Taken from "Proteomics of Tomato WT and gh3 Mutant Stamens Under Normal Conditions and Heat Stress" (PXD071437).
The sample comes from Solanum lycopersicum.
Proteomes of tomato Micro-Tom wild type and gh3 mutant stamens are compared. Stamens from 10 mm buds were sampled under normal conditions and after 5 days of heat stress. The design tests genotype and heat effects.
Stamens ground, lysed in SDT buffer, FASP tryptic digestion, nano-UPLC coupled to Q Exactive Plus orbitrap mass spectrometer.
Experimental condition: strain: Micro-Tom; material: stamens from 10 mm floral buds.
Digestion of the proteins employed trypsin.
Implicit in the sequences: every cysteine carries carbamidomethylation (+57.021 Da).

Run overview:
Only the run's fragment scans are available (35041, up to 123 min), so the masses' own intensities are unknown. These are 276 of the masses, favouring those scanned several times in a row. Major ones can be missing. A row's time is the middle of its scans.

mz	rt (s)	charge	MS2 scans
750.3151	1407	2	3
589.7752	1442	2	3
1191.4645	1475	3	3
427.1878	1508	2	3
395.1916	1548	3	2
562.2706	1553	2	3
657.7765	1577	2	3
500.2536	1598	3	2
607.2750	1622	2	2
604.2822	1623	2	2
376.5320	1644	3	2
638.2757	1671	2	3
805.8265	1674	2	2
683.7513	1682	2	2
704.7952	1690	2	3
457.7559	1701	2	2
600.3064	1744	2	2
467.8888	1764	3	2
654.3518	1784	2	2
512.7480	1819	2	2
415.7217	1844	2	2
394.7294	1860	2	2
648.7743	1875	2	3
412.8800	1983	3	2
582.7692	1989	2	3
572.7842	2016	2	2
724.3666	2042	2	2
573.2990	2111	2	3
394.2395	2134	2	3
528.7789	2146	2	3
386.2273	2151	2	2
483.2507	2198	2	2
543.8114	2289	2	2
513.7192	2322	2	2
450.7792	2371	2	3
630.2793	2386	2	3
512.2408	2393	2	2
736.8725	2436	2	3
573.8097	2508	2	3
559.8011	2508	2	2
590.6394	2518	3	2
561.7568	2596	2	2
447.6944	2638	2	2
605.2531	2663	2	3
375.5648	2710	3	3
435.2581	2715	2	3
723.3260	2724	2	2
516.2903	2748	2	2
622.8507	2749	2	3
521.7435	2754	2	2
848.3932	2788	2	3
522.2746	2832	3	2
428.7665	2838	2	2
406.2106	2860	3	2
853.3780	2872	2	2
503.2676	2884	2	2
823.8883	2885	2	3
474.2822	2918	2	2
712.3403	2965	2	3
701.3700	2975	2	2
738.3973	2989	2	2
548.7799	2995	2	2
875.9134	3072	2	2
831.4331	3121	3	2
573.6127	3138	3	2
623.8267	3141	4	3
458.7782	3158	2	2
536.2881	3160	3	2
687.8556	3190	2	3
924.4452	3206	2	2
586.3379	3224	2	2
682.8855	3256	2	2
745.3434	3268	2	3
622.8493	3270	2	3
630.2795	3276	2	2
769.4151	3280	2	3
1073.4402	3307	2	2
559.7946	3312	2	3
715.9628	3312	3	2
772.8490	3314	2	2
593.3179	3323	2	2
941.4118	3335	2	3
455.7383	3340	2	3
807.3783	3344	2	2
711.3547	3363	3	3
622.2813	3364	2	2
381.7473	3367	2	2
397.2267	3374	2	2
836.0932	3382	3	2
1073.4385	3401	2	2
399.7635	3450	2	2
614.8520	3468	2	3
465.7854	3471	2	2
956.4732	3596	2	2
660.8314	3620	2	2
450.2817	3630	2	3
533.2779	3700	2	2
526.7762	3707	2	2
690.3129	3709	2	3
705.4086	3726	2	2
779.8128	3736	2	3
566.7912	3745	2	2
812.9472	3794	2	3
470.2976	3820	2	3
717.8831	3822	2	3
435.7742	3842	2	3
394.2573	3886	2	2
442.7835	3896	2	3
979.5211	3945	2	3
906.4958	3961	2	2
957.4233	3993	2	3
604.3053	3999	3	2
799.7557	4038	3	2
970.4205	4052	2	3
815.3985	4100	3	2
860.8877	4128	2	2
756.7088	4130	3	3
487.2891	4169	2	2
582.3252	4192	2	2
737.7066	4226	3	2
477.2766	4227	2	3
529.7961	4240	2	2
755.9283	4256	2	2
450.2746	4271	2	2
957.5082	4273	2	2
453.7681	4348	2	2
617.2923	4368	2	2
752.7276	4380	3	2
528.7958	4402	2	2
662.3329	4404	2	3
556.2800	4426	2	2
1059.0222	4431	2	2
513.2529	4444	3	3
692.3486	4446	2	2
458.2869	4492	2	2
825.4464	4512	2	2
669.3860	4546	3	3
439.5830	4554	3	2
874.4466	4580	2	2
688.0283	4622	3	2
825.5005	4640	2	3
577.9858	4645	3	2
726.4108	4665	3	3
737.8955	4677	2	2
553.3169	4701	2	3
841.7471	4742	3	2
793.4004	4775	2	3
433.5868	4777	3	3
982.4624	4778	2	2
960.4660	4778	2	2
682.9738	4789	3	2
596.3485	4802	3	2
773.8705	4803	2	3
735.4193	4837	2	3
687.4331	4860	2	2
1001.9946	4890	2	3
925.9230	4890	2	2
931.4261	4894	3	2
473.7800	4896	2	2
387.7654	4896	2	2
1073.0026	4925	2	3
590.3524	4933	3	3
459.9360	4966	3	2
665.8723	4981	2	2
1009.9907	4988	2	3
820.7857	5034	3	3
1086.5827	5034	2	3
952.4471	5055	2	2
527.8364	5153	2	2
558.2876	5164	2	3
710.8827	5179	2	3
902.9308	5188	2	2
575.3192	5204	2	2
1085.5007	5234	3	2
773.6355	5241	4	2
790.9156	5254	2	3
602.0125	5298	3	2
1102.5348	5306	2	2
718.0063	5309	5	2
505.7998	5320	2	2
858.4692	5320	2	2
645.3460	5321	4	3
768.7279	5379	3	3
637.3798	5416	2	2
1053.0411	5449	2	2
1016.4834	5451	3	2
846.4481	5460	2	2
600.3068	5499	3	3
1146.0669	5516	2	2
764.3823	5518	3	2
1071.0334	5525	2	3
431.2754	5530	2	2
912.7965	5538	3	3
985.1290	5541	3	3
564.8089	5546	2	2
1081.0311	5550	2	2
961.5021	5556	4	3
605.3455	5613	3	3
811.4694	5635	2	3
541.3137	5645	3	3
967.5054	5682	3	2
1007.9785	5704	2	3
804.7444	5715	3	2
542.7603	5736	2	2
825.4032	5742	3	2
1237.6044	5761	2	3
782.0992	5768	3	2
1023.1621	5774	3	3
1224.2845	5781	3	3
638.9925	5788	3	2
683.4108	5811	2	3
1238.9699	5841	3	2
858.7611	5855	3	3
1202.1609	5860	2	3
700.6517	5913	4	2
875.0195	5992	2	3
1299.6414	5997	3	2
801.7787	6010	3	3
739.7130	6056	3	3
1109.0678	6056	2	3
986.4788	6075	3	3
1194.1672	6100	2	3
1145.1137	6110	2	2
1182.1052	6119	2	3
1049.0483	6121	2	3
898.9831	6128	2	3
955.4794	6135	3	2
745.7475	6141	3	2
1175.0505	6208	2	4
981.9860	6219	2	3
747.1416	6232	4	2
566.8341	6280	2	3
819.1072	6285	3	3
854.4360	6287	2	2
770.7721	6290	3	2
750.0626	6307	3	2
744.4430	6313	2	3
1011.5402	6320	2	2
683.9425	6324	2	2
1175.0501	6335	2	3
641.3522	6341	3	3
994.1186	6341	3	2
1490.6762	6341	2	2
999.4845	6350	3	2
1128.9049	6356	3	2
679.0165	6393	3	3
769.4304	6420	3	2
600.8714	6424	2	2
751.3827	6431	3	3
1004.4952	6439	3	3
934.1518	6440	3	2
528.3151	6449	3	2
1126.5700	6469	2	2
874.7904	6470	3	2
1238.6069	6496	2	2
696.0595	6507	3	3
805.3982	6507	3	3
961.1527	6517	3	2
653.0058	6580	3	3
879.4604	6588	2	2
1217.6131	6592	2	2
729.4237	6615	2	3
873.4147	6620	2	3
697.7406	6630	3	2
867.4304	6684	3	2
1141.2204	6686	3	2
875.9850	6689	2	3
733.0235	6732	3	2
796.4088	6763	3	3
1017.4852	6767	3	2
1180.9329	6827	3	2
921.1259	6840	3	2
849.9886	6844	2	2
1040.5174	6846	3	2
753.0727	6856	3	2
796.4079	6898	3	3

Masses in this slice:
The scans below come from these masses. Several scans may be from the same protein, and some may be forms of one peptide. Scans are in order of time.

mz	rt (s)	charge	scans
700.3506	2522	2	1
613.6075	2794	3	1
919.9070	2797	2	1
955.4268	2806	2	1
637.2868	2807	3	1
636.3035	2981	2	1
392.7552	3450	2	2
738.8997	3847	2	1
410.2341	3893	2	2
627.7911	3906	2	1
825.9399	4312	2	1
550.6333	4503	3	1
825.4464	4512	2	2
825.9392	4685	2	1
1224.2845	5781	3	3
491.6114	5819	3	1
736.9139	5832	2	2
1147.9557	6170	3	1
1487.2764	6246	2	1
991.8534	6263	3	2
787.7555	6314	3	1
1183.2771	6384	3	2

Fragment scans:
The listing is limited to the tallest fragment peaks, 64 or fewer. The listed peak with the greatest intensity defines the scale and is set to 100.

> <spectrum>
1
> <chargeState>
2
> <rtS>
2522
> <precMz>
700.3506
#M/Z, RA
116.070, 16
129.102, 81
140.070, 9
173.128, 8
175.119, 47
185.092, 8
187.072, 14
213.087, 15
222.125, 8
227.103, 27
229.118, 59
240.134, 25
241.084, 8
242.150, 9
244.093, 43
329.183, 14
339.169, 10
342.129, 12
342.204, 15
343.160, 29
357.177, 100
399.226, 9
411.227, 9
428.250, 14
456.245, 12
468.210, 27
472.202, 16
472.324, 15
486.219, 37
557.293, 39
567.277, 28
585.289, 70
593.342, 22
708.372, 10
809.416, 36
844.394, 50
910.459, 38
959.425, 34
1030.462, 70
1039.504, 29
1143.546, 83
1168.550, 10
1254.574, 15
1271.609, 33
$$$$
First choice: KQLADSFYGTNR, probability 0.99
Protein: Plastid lipid associated protein CHRC (ChrC, Q0ZPA3)
Peak identities:
* 1143.546 = y10
* 1030.462 = y9
* 844.394 = y7
* 175.119 = y1
* 959.425 = y8
* 1271.609 = y11
* 240.134 = b2-NH3
* 1254.574 = y11-NH3

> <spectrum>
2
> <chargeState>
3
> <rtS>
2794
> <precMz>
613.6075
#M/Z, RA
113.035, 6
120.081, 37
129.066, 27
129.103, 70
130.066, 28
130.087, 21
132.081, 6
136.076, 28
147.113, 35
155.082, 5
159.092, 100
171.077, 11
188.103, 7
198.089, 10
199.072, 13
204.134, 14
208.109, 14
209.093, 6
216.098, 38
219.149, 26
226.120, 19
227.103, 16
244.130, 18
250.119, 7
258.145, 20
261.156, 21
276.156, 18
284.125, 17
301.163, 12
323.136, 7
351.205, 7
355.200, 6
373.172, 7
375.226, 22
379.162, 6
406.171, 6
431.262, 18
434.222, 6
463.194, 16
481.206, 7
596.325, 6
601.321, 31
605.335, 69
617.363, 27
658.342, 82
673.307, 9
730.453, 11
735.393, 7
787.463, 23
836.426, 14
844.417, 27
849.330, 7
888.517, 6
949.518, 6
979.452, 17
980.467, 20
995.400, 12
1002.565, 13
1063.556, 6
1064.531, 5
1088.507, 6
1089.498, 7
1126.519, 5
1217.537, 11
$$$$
First choice: TNYDKEDEWGPEVEK, probability 0.99
Protein: Plastid lipid associated protein CHRC (ChrC, Q0ZPA3)
Peak identities:
* 159.092 = imm. W
* 658.342 = y6
* 129.103 = y1-H2O
* 216.098 = b2
* 147.113 = y1
* 601.321 = y5
* 136.076 = imm. Y
* 130.066 = y2-NH3++
* 844.417 = y7
* 375.226 = y3
* 130.087 = y1-NH3
* 258.145 = y2-H2O
* 244.130 = int DK
* 276.156 = y2
* 284.125 = int GPE
* 227.103 = int PE
* 199.072 = b2-NH3
* 301.163 = y5++
* 995.400 = b8
* 1217.537 = y10
* 198.089 = b2-H2O
* 849.330 = b7-NH3
* 188.103 = a2
* 373.172 = int DKE
* 379.162 = b3
* 1088.507 = y9
* 209.093 = int PE-H2O
* 155.082 = int GP

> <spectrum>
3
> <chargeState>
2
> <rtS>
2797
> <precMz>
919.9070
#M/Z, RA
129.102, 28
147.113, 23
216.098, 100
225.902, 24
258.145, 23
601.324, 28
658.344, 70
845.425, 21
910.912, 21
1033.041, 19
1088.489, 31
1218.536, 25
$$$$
Same neutral mass as scan 2, in a different charge state and at about the same time. Recurring here: scan 2's b2, y1, y5, y6 and y9.
First choice: TNYDKEDEWGPEVEK, probability 0.90
Protein: Plastid lipid associated protein CHRC (ChrC, Q0ZPA3)
Peak identities:
* 216.098 = b2
* 658.344 = y6
* 1088.489 = y9
* 129.102 = y1-H2O
* 601.324 = y5
* 258.145 = y2-H2O
* 147.113 = y1

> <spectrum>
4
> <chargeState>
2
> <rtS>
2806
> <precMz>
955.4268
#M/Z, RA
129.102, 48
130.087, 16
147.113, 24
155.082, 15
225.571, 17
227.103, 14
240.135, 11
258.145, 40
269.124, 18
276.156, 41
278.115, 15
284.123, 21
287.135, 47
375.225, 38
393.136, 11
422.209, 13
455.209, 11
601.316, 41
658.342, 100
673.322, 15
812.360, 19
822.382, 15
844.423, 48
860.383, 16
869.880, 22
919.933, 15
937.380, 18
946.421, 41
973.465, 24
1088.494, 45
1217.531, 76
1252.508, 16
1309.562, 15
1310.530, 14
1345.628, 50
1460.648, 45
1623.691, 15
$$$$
Relative to scan 2, the neutral mass is about 71.04 Da heavier. Recurring here: scan 2's y1, y2, y3, y5, y6, y7, y9 and y10. Moved by the same mass: scan 2's b2 to 287.135 (b3 here).
First choice: ATNYDKEDEWGPEVEK, probability 0.99
Protein: Plastid lipid associated protein CHRC (ChrC, Q0ZPA3)
Peak identities:
* 658.342 = y6
* 1217.531 = y10
* 1345.628 = y11
* 844.423 = y7
* 129.102 = y1-H2O
* 287.135 = b3
* 1088.494 = y9
* 1460.648 = y12
* 946.421 = precursor-H2O++
* 276.156 = y2
* 601.316 = y5
* 258.145 = y2-H2O
* 375.225 = y3
* 973.465 = y8
* 147.113 = y1
* 284.123 = int GPE
* 812.360 = y13++
* 269.124 = b3-H2O
* 937.380 = b8
* 130.087 = y1-NH3
* 1252.508 = b10
* 860.383 = y14-H2O++
* 1623.691 = y13
* 155.082 = b2-H2O
* 673.322 = y11++
* 278.115 = int NY
* 227.103 = int PE

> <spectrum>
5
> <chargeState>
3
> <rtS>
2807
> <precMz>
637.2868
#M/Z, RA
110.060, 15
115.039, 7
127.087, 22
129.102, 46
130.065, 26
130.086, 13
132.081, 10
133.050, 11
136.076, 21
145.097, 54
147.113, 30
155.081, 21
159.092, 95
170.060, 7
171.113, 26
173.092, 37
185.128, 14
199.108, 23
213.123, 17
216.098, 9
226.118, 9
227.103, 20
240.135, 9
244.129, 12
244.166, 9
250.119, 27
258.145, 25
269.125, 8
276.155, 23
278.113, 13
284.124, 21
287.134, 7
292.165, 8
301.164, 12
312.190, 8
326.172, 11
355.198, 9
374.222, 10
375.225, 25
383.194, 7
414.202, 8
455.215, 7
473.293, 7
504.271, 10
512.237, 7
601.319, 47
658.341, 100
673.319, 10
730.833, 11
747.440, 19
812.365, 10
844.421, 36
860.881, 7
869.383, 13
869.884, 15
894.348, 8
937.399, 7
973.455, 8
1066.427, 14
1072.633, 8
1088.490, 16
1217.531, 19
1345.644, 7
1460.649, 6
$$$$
The same neutral mass as scan 4, in a different charge state and at about the same time. Recurring here: scan 4's y6, y7, y8, y9, y10, y11++, y12 and y13++.
First choice: ATNYDKEDEWGPEVEK, probability 0.99
Protein: Plastid lipid associated protein CHRC (ChrC, Q0ZPA3)
Peak identities:
* 658.341 = y6
* 159.092 = imm. W
* 145.097 = a2
* 601.319 = y5
* 129.102 = y1-H2O
* 173.092 = b2
* 844.421 = y7
* 147.113 = y1
* 250.119 = int NY-CO
* 258.145 = y2-H2O
* 375.225 = y3
* 276.155 = y2
* 199.108 = int PE-CO
* 284.124 = int GPE
* 136.076 = imm. Y
* 155.081 = b2-H2O
* 227.103 = int PE
* 1217.531 = y10
* 1088.490 = y9
* 869.884 = y14++ 13C
* 1066.427 = b9
* 130.086 = y1-NH3
* 278.113 = int NY
* 869.383 = y14++
* 244.129 = int DK
* 301.164 = y5++
* 730.833 = y12++
* 326.172 = int PEV
* 504.271 = y4
* 812.365 = y13++
* 673.319 = y11++
* 216.098 = int TN
* 973.455 = y8
* 269.125 = b3-H2O
* 414.202 = y7-NH3++
* 287.134 = b3
* 455.215 = int PEVE
* 383.194 = int GPEV
* 937.399 = b8
* 1460.649 = y12

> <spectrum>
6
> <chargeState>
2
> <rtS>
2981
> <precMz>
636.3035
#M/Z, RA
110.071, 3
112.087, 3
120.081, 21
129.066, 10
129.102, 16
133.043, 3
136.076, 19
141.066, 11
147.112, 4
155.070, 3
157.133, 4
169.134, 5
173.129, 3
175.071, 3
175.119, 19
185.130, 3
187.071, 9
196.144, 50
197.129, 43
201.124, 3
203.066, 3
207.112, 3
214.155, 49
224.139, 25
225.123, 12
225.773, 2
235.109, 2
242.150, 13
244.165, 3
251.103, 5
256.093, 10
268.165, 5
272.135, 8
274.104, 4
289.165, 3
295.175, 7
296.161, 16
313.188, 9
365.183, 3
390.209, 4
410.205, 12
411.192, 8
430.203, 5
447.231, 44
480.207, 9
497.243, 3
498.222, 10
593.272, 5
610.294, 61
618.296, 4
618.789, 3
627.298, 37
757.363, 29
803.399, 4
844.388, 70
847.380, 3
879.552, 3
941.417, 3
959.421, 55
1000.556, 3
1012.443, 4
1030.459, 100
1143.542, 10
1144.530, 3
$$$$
Compared with scan 1, the neutral mass is about 128.09 Da lighter. The peaks in common include that scan's y1, y7, y8, y9 and y10.
First choice: QLADSFYGTNR, probability 0.99
Protein: Plastid lipid associated protein CHRC (ChrC, Q0ZPA3)
Peak identities:
* 1030.459 = y9
* 844.388 = y7
* 610.294 = y5
* 959.421 = y8
* 214.155 = a2
* 447.231 = y4
* 627.298 = precursor-H2O++
* 757.363 = y6
* 224.139 = b2-H2O
* 120.081 = imm. F
* 136.076 = imm. Y
* 175.119 = y1
* 296.161 = b3-NH3
* 242.150 = b2
* 225.123 = b2-NH3
* 410.205 = b4-H2O
* 1143.542 = y10
* 256.093 = int ADS-H2O
* 498.222 = b5-NH3
* 187.071 = int AD
* 313.188 = b3
* 411.192 = b4-NH3
* 272.135 = y2-NH3
* 295.175 = b3-H2O
* 593.272 = y5-NH3
* 430.203 = y4-NH3
* 274.104 = int ADS
* 390.209 = y3
* 157.133 = int LA-CO
* 1012.443 = y9-H2O
* 185.130 = int LA
* 289.165 = y2
* 941.417 = y8-H2O
* 203.066 = int DS
* 207.112 = int SF-CO
* 175.071 = int DS-CO
* 112.087 = imm. R-NH3
* 235.109 = int SF

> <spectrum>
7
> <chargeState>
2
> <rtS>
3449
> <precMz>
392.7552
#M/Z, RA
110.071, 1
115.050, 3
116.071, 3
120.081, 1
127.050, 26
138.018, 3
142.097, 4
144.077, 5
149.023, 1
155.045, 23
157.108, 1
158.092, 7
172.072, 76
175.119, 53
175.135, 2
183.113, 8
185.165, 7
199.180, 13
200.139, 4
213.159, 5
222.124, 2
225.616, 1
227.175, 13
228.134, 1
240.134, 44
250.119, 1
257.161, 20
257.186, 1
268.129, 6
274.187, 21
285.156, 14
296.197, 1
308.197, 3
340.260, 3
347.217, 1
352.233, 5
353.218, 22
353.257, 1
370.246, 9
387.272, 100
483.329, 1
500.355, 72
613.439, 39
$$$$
First choice: GNLLLVR, probability 0.99
Protein: Plastid lipid associated protein CHRC (ChrC, Q0ZPA3)
Peak identities:
* 387.272 = y3
* 172.072 = b2
* 500.355 = y4
* 175.119 = y1
* 613.439 = y5
* 155.045 = b2-NH3
* 274.187 = y2
* 257.161 = a3
* 285.156 = b3
* 199.180 = int LL-CO
* 227.175 = int LL
* 370.246 = y3-NH3
* 185.165 = int LV-CO
* 158.092 = y1-NH3
* 268.129 = b3-NH3
* 213.159 = int LV
* 144.077 = a2
* 200.139 = int NL-CO
* 340.260 = int LLL
* 483.329 = y4-NH3
* 228.134 = int NL
* 157.108 = y1-H2O

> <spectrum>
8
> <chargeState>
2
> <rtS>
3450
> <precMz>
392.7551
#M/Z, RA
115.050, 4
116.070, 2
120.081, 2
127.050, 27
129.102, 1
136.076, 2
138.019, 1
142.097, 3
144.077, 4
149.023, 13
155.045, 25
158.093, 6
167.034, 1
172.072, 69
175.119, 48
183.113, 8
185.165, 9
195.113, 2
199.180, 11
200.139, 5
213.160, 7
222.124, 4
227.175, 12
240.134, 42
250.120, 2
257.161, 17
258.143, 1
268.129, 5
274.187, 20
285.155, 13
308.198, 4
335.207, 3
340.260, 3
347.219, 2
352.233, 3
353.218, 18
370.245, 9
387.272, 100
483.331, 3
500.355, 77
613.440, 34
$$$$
The same precursor as scan 7 and at about the same time. Recurring here: scan 7's b2, b3, y1, y2, y3, y4 and y5.
First choice: GNLLLVR, probability 0.99
Protein: Plastid lipid associated protein CHRC (ChrC, Q0ZPA3)
Peak identities:
* 387.272 = y3
* 500.355 = y4
* 172.072 = b2
* 175.119 = y1
* 613.440 = y5
* 155.045 = b2-NH3
* 274.187 = y2
* 257.161 = a3
* 285.155 = b3
* 227.175 = int LL
* 199.180 = int LL-CO
* 370.245 = y3-NH3
* 185.165 = int LV-CO
* 213.160 = int LV
* 158.093 = y1-NH3
* 268.129 = b3-NH3
* 144.077 = a2
* 483.331 = y4-NH3
* 340.260 = int LLL

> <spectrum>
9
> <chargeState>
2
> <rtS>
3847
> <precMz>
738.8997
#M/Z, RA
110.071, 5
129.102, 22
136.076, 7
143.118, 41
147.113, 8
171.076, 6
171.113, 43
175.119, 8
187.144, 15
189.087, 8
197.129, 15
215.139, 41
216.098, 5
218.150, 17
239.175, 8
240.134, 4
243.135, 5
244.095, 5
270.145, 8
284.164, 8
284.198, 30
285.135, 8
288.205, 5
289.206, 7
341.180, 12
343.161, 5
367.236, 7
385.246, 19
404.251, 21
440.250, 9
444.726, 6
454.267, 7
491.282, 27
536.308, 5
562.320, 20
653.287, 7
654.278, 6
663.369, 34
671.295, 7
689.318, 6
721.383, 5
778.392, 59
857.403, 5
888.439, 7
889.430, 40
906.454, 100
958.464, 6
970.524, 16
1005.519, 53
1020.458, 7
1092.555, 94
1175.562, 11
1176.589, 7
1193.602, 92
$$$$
First choice: GLITSVQDTASSVAK, probability 0.99
Protein: Plastid lipid associated protein CHRC (ChrC, Q0ZPA3)
Peak identities:
* 906.454 = y9
* 1092.555 = y11
* 1193.602 = y12
* 778.392 = y8
* 1005.519 = y10
* 171.113 = b2
* 215.139 = int IT
* 143.118 = a2
* 889.430 = y9-NH3
* 663.369 = y7
* 284.198 = b3
* 491.282 = y5
* 129.102 = y1-H2O
* 404.251 = y4
* 562.320 = y6
* 385.246 = b4
* 218.150 = y2
* 197.129 = int IT-H2O
* 187.144 = int IT-CO
* 189.087 = int TS
* 147.113 = y1
* 888.439 = y9-H2O
* 367.236 = b4-H2O
* 454.267 = b5-H2O
* 444.726 = y9-H2O++
* 171.076 = int TS-H2O
* 216.098 = int QD-CO
* 343.161 = int VQD
* 244.095 = int QD

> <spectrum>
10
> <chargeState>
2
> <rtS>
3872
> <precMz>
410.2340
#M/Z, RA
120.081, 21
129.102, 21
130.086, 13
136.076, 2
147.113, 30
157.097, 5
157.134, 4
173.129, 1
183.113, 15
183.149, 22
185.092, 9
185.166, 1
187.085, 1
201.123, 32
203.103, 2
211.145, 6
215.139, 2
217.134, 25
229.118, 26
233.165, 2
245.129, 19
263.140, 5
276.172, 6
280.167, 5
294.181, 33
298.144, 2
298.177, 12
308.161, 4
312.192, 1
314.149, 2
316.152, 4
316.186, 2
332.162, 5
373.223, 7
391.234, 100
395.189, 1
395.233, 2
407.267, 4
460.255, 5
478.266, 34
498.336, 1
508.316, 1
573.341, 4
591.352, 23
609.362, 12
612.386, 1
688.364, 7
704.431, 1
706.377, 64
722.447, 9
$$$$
First choice: IDLSPFK, probability 0.99
Protein: Plastid lipid associated protein CHRC (ChrC, Q0ZPA3)
Peak identities:
* 391.234 = y3
* 706.377 = y6
* 478.266 = y4
* 294.181 = y2
* 201.123 = a2
* 147.113 = y1
* 229.118 = b2
* 217.134 = int PF-CO
* 591.352 = y5
* 120.081 = imm. F
* 129.102 = y1-H2O
* 245.129 = int PF
* 130.086 = y1-NH3
* 298.177 = int LSP
* 185.092 = int SP
* 373.223 = y3-H2O
* 688.364 = y6-H2O
* 276.172 = y2-H2O
* 332.162 = int SPF
* 157.097 = int SP-CO
* 460.255 = y4-H2O
* 280.167 = int LSP-H2O
* 573.341 = y5-H2O
* 316.152 = int DLS
* 314.149 = int SPF-H2O

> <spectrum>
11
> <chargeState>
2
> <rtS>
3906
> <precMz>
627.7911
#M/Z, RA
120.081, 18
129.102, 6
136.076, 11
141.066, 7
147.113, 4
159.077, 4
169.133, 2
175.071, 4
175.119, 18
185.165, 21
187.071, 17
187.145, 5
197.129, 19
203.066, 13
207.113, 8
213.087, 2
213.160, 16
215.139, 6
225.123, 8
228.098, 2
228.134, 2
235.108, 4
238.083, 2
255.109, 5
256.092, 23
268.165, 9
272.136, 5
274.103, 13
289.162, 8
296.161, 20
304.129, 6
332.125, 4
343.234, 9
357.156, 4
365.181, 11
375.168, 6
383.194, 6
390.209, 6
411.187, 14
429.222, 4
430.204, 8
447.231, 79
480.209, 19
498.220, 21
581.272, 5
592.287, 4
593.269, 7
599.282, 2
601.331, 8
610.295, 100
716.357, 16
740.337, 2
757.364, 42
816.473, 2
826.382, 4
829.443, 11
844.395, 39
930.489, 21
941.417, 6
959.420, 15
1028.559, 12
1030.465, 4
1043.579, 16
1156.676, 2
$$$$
Compared with scan 6, this peptide measures about 17.02 Da lighter. Shared peaks include scan 6's y2, y3, y4, y5, y6, y7, y8 and y9. Shifted by that mass: scan 6's b2 to 225.123, b3 to 296.161.
First choice: [Gln->pyro-Glu]-QLADSFYGTNR, probability 0.99
Protein: Plastid lipid associated protein CHRC (ChrC, Q0ZPA3)
Peak identities:
* 610.295 = y5
* 447.231 = y4
* 757.364 = y6
* 844.395 = y7
* 256.092 = int ADS-H2O
* 498.220 = b5
* 296.161 = b3
* 197.129 = a2
* 175.119 = y1
* 120.081 = imm. F
* 187.071 = int AD
* 959.420 = y8
* 411.187 = b4
* 203.066 = int DS
* 274.103 = int ADS
* 136.076 = imm. Y
* 268.165 = a3
* 289.162 = y2
* 207.113 = b2-H2O
* 225.123 = b2
* 430.204 = y4-NH3
* 593.269 = y5-NH3
* 141.066 = int GT-H2O
* 390.209 = y3
* 941.417 = y8-H2O
* 383.194 = a4
* 272.136 = y2-NH3
* 429.222 = y4-H2O
* 235.108 = int SF
* 159.077 = int GT
* 175.071 = int DS-CO
* 592.287 = y5-H2O
* 826.382 = y7-H2O
* 1030.465 = y9
* 740.337 = y6-NH3
Likely also present: VLLTLDGSNPVK, charge 2, m/z 628.37; its peaks: y1 147.113, b2 213.160, y3 343.234, y6 601.331, y7 716.357, y8 829.443, y9 930.489, y10 1043.579

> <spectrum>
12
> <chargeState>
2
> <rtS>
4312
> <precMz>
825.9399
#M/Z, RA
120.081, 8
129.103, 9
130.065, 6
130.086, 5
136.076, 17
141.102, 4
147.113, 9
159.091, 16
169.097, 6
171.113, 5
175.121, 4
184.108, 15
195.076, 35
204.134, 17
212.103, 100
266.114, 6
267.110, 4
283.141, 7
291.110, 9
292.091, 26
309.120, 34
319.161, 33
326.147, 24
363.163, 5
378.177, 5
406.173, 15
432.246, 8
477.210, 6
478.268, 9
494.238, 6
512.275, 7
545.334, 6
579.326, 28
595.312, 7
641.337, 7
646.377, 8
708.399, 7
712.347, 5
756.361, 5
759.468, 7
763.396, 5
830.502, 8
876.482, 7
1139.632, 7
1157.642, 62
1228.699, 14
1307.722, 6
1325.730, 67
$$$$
First choice: NPNPAPTEALTLLN[Deamidated]GK, probability 0.99
Protein: Plastid lipid associated protein CHRC (ChrC, Q0ZPA3)
Peak identities:
* 212.103 = b2
* 1325.730 = y13
* 1157.642 = y11
* 195.076 = b2-NH3
* 309.120 = b3-NH3
* 319.161 = y3
* 579.326 = y11++
* 326.147 = b3
* 204.134 = y2
* 184.108 = a2
* 406.173 = b4-NH3
* 147.113 = y1
* 129.103 = y1-H2O
* 646.377 = y6
* 432.246 = y4
* 830.502 = y8
* 283.141 = int NPA
* 1139.632 = y11-H2O
* 512.275 = int PTEAL
* 759.468 = y7
* 1307.722 = y13-H2O
* 545.334 = y5
* 477.210 = b5-NH3
* 169.097 = int PA
* 494.238 = b5
* 130.086 = y1-NH3
* 141.102 = int PA-CO

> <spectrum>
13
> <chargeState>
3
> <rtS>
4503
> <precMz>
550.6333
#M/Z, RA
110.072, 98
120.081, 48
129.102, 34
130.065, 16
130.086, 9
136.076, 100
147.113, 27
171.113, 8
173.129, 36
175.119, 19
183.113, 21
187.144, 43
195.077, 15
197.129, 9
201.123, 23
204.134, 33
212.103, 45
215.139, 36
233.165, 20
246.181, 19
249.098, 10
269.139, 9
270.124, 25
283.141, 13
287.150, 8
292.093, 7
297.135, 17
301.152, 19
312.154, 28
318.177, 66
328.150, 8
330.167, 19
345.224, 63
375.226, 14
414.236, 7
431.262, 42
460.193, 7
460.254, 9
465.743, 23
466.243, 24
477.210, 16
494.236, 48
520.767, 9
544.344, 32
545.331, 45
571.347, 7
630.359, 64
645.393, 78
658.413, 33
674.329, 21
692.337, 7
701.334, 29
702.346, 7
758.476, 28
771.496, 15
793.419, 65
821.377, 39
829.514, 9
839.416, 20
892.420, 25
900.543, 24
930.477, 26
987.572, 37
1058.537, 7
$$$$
Relative to scan 12, the neutral mass is about 0.99 Da lighter. The peaks in common include that scan's b2, b5, y1 and y2. Moved by the same mass: scan 12's y3 to 318.177, y4 to 431.262, y5 to 544.344, y6 to 645.393, y7 to 758.476.
First choice: NPNPAPTEALTLLNGK, probability 0.98
Protein: Plastid lipid associated protein CHRC (ChrC, Q0ZPA3)
Peak identities:
* 645.393 = y6
* 318.177 = y3
* 494.236 = b5
* 212.103 = b2
* 431.262 = y4
* 821.377 = b8
* 129.102 = y1-H2O
* 204.134 = y2
* 544.344 = y5
* 758.476 = y7
* 147.113 = y1
* 892.420 = b9
* 466.243 = a5
* 674.329 = b7-H2O
* 301.152 = y3-NH3
* 477.210 = b5-NH3
* 195.077 = b2-NH3
* 283.141 = int NPA
* 130.086 = y1-NH3
* 829.514 = y8
* 328.150 = int PTE
* 414.236 = y4-NH3
* 692.337 = b7
Likely also present: LSELLGIEVK, charge 2, m/z 550.83; its peaks: b2 201.123, y2 246.181, b3 330.167, y3 375.226, y5 545.331, y6 658.413, y7 771.496, y8 900.543, y9 987.572

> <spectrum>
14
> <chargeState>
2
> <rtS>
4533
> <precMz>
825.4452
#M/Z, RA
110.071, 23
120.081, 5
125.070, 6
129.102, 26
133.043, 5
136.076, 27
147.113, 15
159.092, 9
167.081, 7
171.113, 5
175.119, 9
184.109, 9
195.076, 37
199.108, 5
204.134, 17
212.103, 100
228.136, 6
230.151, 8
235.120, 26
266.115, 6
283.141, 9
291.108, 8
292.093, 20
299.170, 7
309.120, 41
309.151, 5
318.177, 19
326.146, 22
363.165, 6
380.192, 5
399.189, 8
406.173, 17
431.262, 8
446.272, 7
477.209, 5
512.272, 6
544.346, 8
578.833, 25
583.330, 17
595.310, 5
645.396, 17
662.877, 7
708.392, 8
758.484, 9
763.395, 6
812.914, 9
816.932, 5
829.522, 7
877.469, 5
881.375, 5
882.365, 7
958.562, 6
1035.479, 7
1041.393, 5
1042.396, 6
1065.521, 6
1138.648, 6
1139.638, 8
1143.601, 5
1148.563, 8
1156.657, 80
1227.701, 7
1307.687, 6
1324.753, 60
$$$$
The same neutral mass as scan 13, at another charge. Shared peaks include scan 13's y1, y2, y3, y4, y5, y6, y7 and y8.
First choice: NPNPAPTEALTLLNGK, probability 0.99
Protein: Plastid lipid associated protein CHRC (ChrC, Q0ZPA3)
Peak identities:
* 212.103 = b2
* 1156.657 = y11
* 1324.753 = y13
* 309.120 = b3-NH3
* 195.076 = b2-NH3
* 129.102 = y1-H2O
* 578.833 = y11++
* 326.146 = b3
* 318.177 = y3
* 645.396 = y6
* 406.173 = b4-NH3
* 204.134 = y2
* 147.113 = y1
* 184.109 = a2
* 283.141 = int NPA
* 758.484 = y7
* 431.262 = y4
* 544.346 = y5
* 399.189 = int APTE
* 1139.638 = y11-NH3
* 829.522 = y8
* 1227.701 = y12
* 662.877 = y13++
* 512.272 = int PTEAL
* 1138.648 = y11-H2O
* 958.562 = y9
* 228.136 = int LN
* 171.113 = int PT-CO
* 816.932 = precursor-NH3++
* 199.108 = int PT
* 380.192 = int PNPA
* 477.209 = b5-NH3

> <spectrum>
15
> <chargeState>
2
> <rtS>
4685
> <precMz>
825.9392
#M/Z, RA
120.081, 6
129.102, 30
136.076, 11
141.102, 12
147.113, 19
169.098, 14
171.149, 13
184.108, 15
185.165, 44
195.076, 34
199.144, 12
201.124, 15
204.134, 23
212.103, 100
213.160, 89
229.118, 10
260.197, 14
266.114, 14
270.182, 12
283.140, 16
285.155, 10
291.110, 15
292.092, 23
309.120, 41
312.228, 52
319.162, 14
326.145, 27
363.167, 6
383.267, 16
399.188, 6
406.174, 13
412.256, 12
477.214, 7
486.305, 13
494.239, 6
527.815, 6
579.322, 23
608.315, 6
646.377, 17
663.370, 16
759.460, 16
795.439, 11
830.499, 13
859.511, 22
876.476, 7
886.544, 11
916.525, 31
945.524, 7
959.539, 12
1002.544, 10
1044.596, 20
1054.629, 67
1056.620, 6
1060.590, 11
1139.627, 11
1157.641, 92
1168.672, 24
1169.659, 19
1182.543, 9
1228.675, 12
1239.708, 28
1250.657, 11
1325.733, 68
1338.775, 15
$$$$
The same precursor as scan 12, but 6 min later. Recurring here: scan 12's y2, y3, y6, y7, y8, y11, y11++ and y13.
First choice: NPNPAPTEALTLLN[Deamidated]GK, probability 0.99
Protein: Plastid lipid associated protein CHRC (ChrC, Q0ZPA3)
Peak identities:
* 212.103 = b2
* 1157.641 = y11
* 1325.733 = y13
* 309.120 = b3-NH3
* 195.076 = b2-NH3
* 129.102 = y1-H2O
* 326.145 = b3
* 204.134 = y2
* 579.322 = y11++
* 147.113 = y1
* 646.377 = y6
* 663.370 = y13++
* 759.460 = y7
* 283.140 = int NPA
* 201.124 = int LN[Deamidated]-CO
* 184.108 = a2
* 319.162 = y3
* 169.098 = int PA
* 406.174 = b4-NH3
* 830.499 = y8
* 1228.675 = y12
* 141.102 = int PA-CO
* 959.539 = y9
* 1139.627 = y11-H2O
* 1060.590 = y10
* 229.118 = int LN[Deamidated]
* 477.214 = b5-NH3
* 494.239 = b5
* 399.188 = int APTE

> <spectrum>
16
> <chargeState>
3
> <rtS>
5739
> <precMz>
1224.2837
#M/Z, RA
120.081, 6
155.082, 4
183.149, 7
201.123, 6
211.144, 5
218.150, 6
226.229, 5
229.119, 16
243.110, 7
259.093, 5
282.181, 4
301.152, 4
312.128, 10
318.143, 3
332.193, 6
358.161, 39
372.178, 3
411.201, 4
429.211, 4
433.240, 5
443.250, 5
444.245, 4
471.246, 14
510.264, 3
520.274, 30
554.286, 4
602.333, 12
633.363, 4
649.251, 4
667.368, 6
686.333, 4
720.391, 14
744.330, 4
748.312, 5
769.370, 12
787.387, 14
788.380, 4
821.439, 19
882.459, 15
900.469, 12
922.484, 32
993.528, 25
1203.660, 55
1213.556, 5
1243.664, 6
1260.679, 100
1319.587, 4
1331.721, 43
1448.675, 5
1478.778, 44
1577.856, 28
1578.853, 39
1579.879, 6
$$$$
First choice: VEEISQTIDSESFTVQNSVVFAGPLATTSISTNAK, probability 0.99
Protein: Plastid lipid associated protein CHRC (ChrC, Q0ZPA3)
Peak identities:
* 1260.679 = y13
* 1203.660 = y12
* 1478.778 = y15
* 1331.721 = y14
* 358.161 = b3
* 1578.853 = y16 13C
* 922.484 = y9
* 520.274 = y5
* 1577.856 = y16
* 993.528 = y10
* 821.439 = y8
* 229.119 = b2
* 882.459 = b8-H2O
* 787.387 = b7
* 471.246 = b4
* 720.391 = y7
* 602.333 = y12++
* 769.370 = b7-H2O
* 900.469 = b8
* 183.149 = int PL-CO
* 243.110 = int QN
* 120.081 = imm. F
* 201.123 = a2
* 218.150 = y2
* 1243.664 = y13-NH3
* 332.193 = y3
* 1213.556 = b11-H2O
* 211.144 = int PL
* 433.240 = y4
* 443.250 = a4
* 259.093 = int EE
* 686.333 = b6
* 633.363 = y6
* 282.181 = int PLA
* 429.211 = int VQNS
* 301.152 = int NSV
* 155.082 = int GP
* 372.178 = int EEI

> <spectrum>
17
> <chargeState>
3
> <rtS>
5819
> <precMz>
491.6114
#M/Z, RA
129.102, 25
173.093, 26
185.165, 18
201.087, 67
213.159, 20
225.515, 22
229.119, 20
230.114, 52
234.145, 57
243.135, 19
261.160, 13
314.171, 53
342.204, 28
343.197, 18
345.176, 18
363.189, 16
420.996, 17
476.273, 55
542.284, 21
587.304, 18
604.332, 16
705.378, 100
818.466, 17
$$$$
First choice: AEIVELITQLESK, probability 0.99
Protein: Plastid lipid associated protein CHRC (ChrC, Q0ZPA3)
Peak identities:
* 705.378 = y6
* 201.087 = b2
* 234.145 = y2
* 476.273 = y4
* 314.171 = b3
* 230.114 = int TQ
* 342.204 = int EIV
* 173.093 = a2
* 129.102 = y1-H2O
* 542.284 = b5
* 213.159 = int IV
* 229.119 = int VE
* 243.135 = int EI
* 345.176 = y3-H2O
* 343.197 = int ITQ
* 587.304 = y5-NH3
* 185.165 = int IV-CO
* 818.466 = y7
* 363.189 = y3
* 604.332 = y5

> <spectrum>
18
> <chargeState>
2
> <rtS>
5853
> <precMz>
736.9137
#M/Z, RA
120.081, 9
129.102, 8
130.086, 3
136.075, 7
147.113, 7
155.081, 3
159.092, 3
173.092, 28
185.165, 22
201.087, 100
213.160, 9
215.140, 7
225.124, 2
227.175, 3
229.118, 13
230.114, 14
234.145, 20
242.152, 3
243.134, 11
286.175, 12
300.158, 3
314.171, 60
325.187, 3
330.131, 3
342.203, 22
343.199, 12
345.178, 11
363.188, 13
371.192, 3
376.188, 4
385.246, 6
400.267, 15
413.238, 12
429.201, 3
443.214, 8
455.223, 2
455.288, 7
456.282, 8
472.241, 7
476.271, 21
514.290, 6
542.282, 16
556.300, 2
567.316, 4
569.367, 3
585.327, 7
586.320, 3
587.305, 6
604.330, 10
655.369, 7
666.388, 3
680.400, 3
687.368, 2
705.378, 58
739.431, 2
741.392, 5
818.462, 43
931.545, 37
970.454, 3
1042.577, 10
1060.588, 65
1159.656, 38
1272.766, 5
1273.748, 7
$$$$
Same neutral mass as scan 17, at another charge. The peaks in common include scan 17's b3, b5, y2, y3, y4, y5, y6 and y7.
First choice: AEIVELITQLESK, probability 0.99
Protein: Plastid lipid associated protein CHRC (ChrC, Q0ZPA3)
Peak identities:
* 201.087 = b2
* 1060.588 = y9
* 314.171 = b3
* 705.378 = y6
* 818.462 = y7
* 1159.656 = y10
* 931.545 = y8
* 173.092 = a2
* 185.165 = int IV-CO
* 342.203 = int EIV
* 476.271 = y4
* 234.145 = y2
* 542.282 = b5
* 230.114 = int TQ
* 229.118 = int VE
* 363.188 = y3
* 413.238 = b4
* 286.175 = a3
* 343.199 = int ITQ
* 345.178 = y3-H2O
* 243.134 = int EI
* 1042.577 = y9-H2O
* 604.330 = y5
* 213.160 = int IV
* 456.282 = int LITQ
* 129.102 = y1-H2O
* 147.113 = y1
* 472.241 = int TQLE
* 215.140 = int IT
* 455.288 = int IVEL
* 655.369 = b6
* 587.305 = y5-NH3
* 514.290 = a5
* 385.246 = a4
* 586.320 = y5-H2O
* 325.187 = int ITQ-H2O
* 227.175 = int LI
* 130.086 = y1-NH3
* 242.152 = int QL
* 371.192 = int QLE
* 687.368 = y6-H2O
* 225.124 = int EI-H2O

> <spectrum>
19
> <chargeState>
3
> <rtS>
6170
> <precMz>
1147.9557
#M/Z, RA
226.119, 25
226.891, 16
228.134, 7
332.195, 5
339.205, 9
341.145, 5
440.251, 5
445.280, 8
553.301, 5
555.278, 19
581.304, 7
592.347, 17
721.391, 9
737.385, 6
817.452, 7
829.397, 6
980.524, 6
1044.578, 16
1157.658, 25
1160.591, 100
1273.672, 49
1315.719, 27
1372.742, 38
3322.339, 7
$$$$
First choice: VQIKFEEGIIGTPQLTDSIVLPENVEFLGQK, probability 0.90
Protein: Plastid lipid associated protein CHRC (ChrC, Q0ZPA3)
Peak identities:
* 1160.591 = y10
* 1273.672 = y11
* 1372.742 = y12
* 1315.719 = b12
* 1157.658 = b10
* 226.119 = int PQ
* 555.278 = int PQLTD
* 592.347 = y5
* 1044.578 = b9
* 721.391 = y6
* 339.205 = int PQL
* 445.280 = y4
* 228.134 = b2
* 332.195 = y3
* 440.251 = int TPQL
* 341.145 = int PEN

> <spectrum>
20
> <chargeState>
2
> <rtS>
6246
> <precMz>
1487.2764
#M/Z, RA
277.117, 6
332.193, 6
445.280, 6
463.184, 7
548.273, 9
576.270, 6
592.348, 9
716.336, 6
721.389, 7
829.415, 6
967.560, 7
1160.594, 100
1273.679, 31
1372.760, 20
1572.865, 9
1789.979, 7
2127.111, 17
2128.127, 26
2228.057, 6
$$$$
Relative to scan 19, the neutral mass is about 468.31 Da lighter. Recurring here: that scan's y3, y4, y5, y6, y10, y11 and y12. Shifted by that mass: that scan's b9 to 576.270 (b5 here).
First choice: FEEGIIGTPQLTDSIVLPENVEFLGQK, probability 0.90
Protein: Plastid lipid associated protein CHRC (ChrC, Q0ZPA3)
Peak identities:
* 1160.594 = y10
* 1273.679 = y11
* 2128.127 = y19 13C
* 1372.760 = y12
* 2127.111 = y19
* 1572.865 = y14
* 548.273 = a5
* 592.348 = y5
* 721.389 = y6
* 463.184 = b4
* 332.193 = y3
* 829.415 = b8-H2O
* 277.117 = b2
* 576.270 = b5
* 445.280 = y4

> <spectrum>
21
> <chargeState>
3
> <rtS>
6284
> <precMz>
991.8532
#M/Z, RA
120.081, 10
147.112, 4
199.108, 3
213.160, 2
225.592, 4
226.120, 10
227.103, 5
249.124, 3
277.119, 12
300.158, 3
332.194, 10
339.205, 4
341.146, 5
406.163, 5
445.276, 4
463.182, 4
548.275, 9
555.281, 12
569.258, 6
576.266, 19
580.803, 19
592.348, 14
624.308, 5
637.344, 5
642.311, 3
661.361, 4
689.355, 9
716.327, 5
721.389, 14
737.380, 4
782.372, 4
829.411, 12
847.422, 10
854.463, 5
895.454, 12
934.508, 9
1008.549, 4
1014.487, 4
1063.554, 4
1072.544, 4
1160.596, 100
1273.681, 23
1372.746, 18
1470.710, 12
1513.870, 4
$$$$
The same neutral mass as scan 20, in a different charge state. The peaks in common include scan 20's b5, y3, y4, y5, y6, y10, y11 and y12.
First choice: FEEGIIGTPQLTDSIVLPENVEFLGQK, probability 0.99
Protein: Plastid lipid associated protein CHRC (ChrC, Q0ZPA3)
Peak identities:
* 1160.596 = y10
* 1273.681 = y11
* 580.803 = y10++
* 576.266 = b5
* 1372.746 = y12
* 592.348 = y5
* 721.389 = y6
* 555.281 = int PQLTD
* 1470.710 = b14-H2O
* 829.411 = b8-H2O
* 277.119 = b2
* 120.081 = imm. F
* 332.194 = y3
* 226.120 = int PQ
* 847.422 = b8
* 689.355 = b6
* 548.275 = a5
* 934.508 = y8
* 569.258 = int PENVE
* 227.103 = int PE
* 637.344 = y11++
* 716.327 = int PENVEF
* 341.146 = int PEN
* 406.163 = b3
* 463.182 = b4
* 445.276 = y4
* 661.361 = a6
* 1072.544 = b10
* 339.205 = int PQL
* 147.112 = y1
* 1063.554 = y9
* 642.311 = int PQLTDS
* 249.124 = a2
* 300.158 = int EGI
* 199.108 = int TP
* 213.160 = int IV

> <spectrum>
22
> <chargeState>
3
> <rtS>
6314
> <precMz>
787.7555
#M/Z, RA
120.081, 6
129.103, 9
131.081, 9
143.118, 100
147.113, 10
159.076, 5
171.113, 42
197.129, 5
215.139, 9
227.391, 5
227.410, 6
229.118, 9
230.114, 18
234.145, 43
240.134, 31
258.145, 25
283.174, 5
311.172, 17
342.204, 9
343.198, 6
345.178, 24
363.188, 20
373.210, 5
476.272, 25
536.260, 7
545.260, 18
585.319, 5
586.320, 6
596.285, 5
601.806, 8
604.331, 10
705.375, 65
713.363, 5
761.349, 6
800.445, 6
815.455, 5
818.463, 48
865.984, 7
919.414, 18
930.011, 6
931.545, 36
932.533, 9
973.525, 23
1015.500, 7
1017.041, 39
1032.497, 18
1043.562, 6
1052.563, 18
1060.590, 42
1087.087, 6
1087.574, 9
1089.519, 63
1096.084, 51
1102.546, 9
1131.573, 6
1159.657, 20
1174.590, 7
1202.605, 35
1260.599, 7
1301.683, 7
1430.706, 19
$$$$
Relative to scan 18, this peptide measures about 888.43 Da heavier. Recurring here: that scan's y3, y4, y5, y6, y7, y8, y9 and y10. Shifted by that mass: scan 18's b2 to 1089.519 (b11 here), b3 to 1202.605 (b12 here), b4 to 1301.683 (b13 here), b5 to 1430.706 (b14 here).
First choice: GLSASSETRAEIVELITQLESK, probability 0.99
Protein: Plastid lipid associated protein CHRC (ChrC, Q0ZPA3)
Peak identities:
* 143.118 = a2
* 705.375 = y6
* 1089.519 = b11
* 1096.084 = y20++
* 818.463 = y7
* 234.145 = y2
* 171.113 = b2
* 1060.590 = y9
* 1017.041 = y18++
* 931.545 = y8
* 1202.605 = b12
* 240.134 = b3-H2O
* 476.272 = y4
* 258.145 = b3
* 345.178 = y3-H2O
* 973.525 = y17++
* 363.188 = y3
* 1159.657 = y10
* 1430.706 = b14
* 1052.563 = y19++
* 545.260 = b11++
* 230.114 = int TQ
* 311.172 = b4-H2O
* 604.331 = y5
* 147.113 = y1
* 229.118 = int VE
* 129.103 = y1-H2O
* 342.204 = int EIV
* 1087.574 = y20-NH3++
* 131.081 = int SA-CO
* 215.139 = int IT
* 601.806 = b12++
* 536.260 = b11-H2O++
* 1301.683 = b13
* 930.011 = y16++
* 586.320 = y5-H2O
* 343.198 = int ITQ
* 800.445 = y7-H2O
* 1043.562 = y9-NH3
* 159.076 = int SA
* 197.129 = int IT-H2O

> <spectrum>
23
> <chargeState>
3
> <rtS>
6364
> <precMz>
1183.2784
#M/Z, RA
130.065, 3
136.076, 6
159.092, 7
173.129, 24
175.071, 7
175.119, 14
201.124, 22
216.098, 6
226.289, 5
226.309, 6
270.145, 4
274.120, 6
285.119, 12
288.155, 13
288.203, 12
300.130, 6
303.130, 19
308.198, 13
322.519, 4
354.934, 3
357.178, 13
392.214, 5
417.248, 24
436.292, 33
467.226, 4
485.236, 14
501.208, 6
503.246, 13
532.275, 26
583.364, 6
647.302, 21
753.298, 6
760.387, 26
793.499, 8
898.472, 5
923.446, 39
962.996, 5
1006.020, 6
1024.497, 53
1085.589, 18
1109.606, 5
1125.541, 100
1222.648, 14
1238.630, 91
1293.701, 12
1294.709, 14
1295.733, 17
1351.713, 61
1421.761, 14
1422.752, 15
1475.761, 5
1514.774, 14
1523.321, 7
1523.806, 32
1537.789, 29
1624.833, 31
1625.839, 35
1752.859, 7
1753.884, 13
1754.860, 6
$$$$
First choice: SISSQPPIKFPISNNNAQSWLLTTYLDDELR, probability 0.99
Protein: Plastid lipid associated protein CHRC (ChrC, Q0ZPA3)
Peak identities:
* 1125.541 = y9
* 1238.630 = y10
* 1351.713 = y11
* 1024.497 = y8
* 923.446 = y7
* 1625.839 = y13 13C
* 436.292 = int PPIK
* 1624.833 = y13
* 1537.789 = y12
* 760.387 = y6
* 532.275 = y4
* 417.248 = y3
* 173.129 = a2
* 201.124 = b2
* 647.302 = y5
* 303.130 = int SSQ
* 1085.589 = b10
* 1295.733 = b12
* 175.119 = y1
* 1514.774 = y26-NH3++
* 485.236 = b5-H2O
* 288.155 = b3
* 503.246 = b5
* 357.178 = b4-H2O
* 308.198 = int PPI
* 288.203 = y2
* 285.119 = int SSQ-H2O
* 175.071 = int SS
* 159.092 = imm. W
* 583.364 = int PPIKF
* 300.130 = int NNA
* 216.098 = int SQ
* 274.120 = int SW
* 1006.020 = b19++
* 136.076 = imm. Y
* 898.472 = b17++
* 270.145 = b3-H2O

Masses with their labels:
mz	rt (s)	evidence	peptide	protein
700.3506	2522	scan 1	KQLADSFYGTNR	ChrC
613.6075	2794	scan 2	TNYDKEDEWGPEVEK	ChrC
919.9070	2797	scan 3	TNYDKEDEWGPEVEK	ChrC
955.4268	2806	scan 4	ATNYDKEDEWGPEVEK	ChrC
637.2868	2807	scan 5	ATNYDKEDEWGPEVEK	ChrC
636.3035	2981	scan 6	QLADSFYGTNR	ChrC
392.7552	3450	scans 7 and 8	GNLLLVR	ChrC
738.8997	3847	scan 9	GLITSVQDTASSVAK	ChrC
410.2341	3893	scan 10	IDLSPFK	ChrC
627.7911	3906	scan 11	[Gln->pyro-Glu]-QLADSFYGTNR	ChrC
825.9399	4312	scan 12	NPNPAPTEALTLLN[Deamidated]GK	ChrC
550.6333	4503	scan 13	NPNPAPTEALTLLNGK	ChrC
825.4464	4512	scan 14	NPNPAPTEALTLLNGK	ChrC
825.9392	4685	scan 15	NPNPAPTEALTLLN[Deamidated]GK	ChrC
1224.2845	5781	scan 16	VEEISQTIDSESFTVQNSVVFAGPLATTSISTNAK	ChrC
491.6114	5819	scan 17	AEIVELITQLESK	ChrC
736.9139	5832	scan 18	AEIVELITQLESK	ChrC
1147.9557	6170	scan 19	VQIKFEEGIIGTPQLTDSIVLPENVEFLGQK	ChrC
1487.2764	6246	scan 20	FEEGIIGTPQLTDSIVLPENVEFLGQK	ChrC
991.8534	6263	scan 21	FEEGIIGTPQLTDSIVLPENVEFLGQK	ChrC
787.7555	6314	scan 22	GLSASSETRAEIVELITQLESK	ChrC
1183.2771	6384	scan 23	SISSQPPIKFPISNNNAQSWLLTTYLDDELR	ChrC

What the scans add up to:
- Scans 1, 2, 3, 4, 5, 6, 7, 8, 9, 10, 11, 12, 13, 14, 15, 16, 17, 18, 19, 20, 21, 22 and 23: 14 peptides of Plastid lipid associated protein CHRC (ChrC, Q0ZPA3). These scans cover residues 64-79, 104-153, 171-212 and 221-304 of its 326 residues.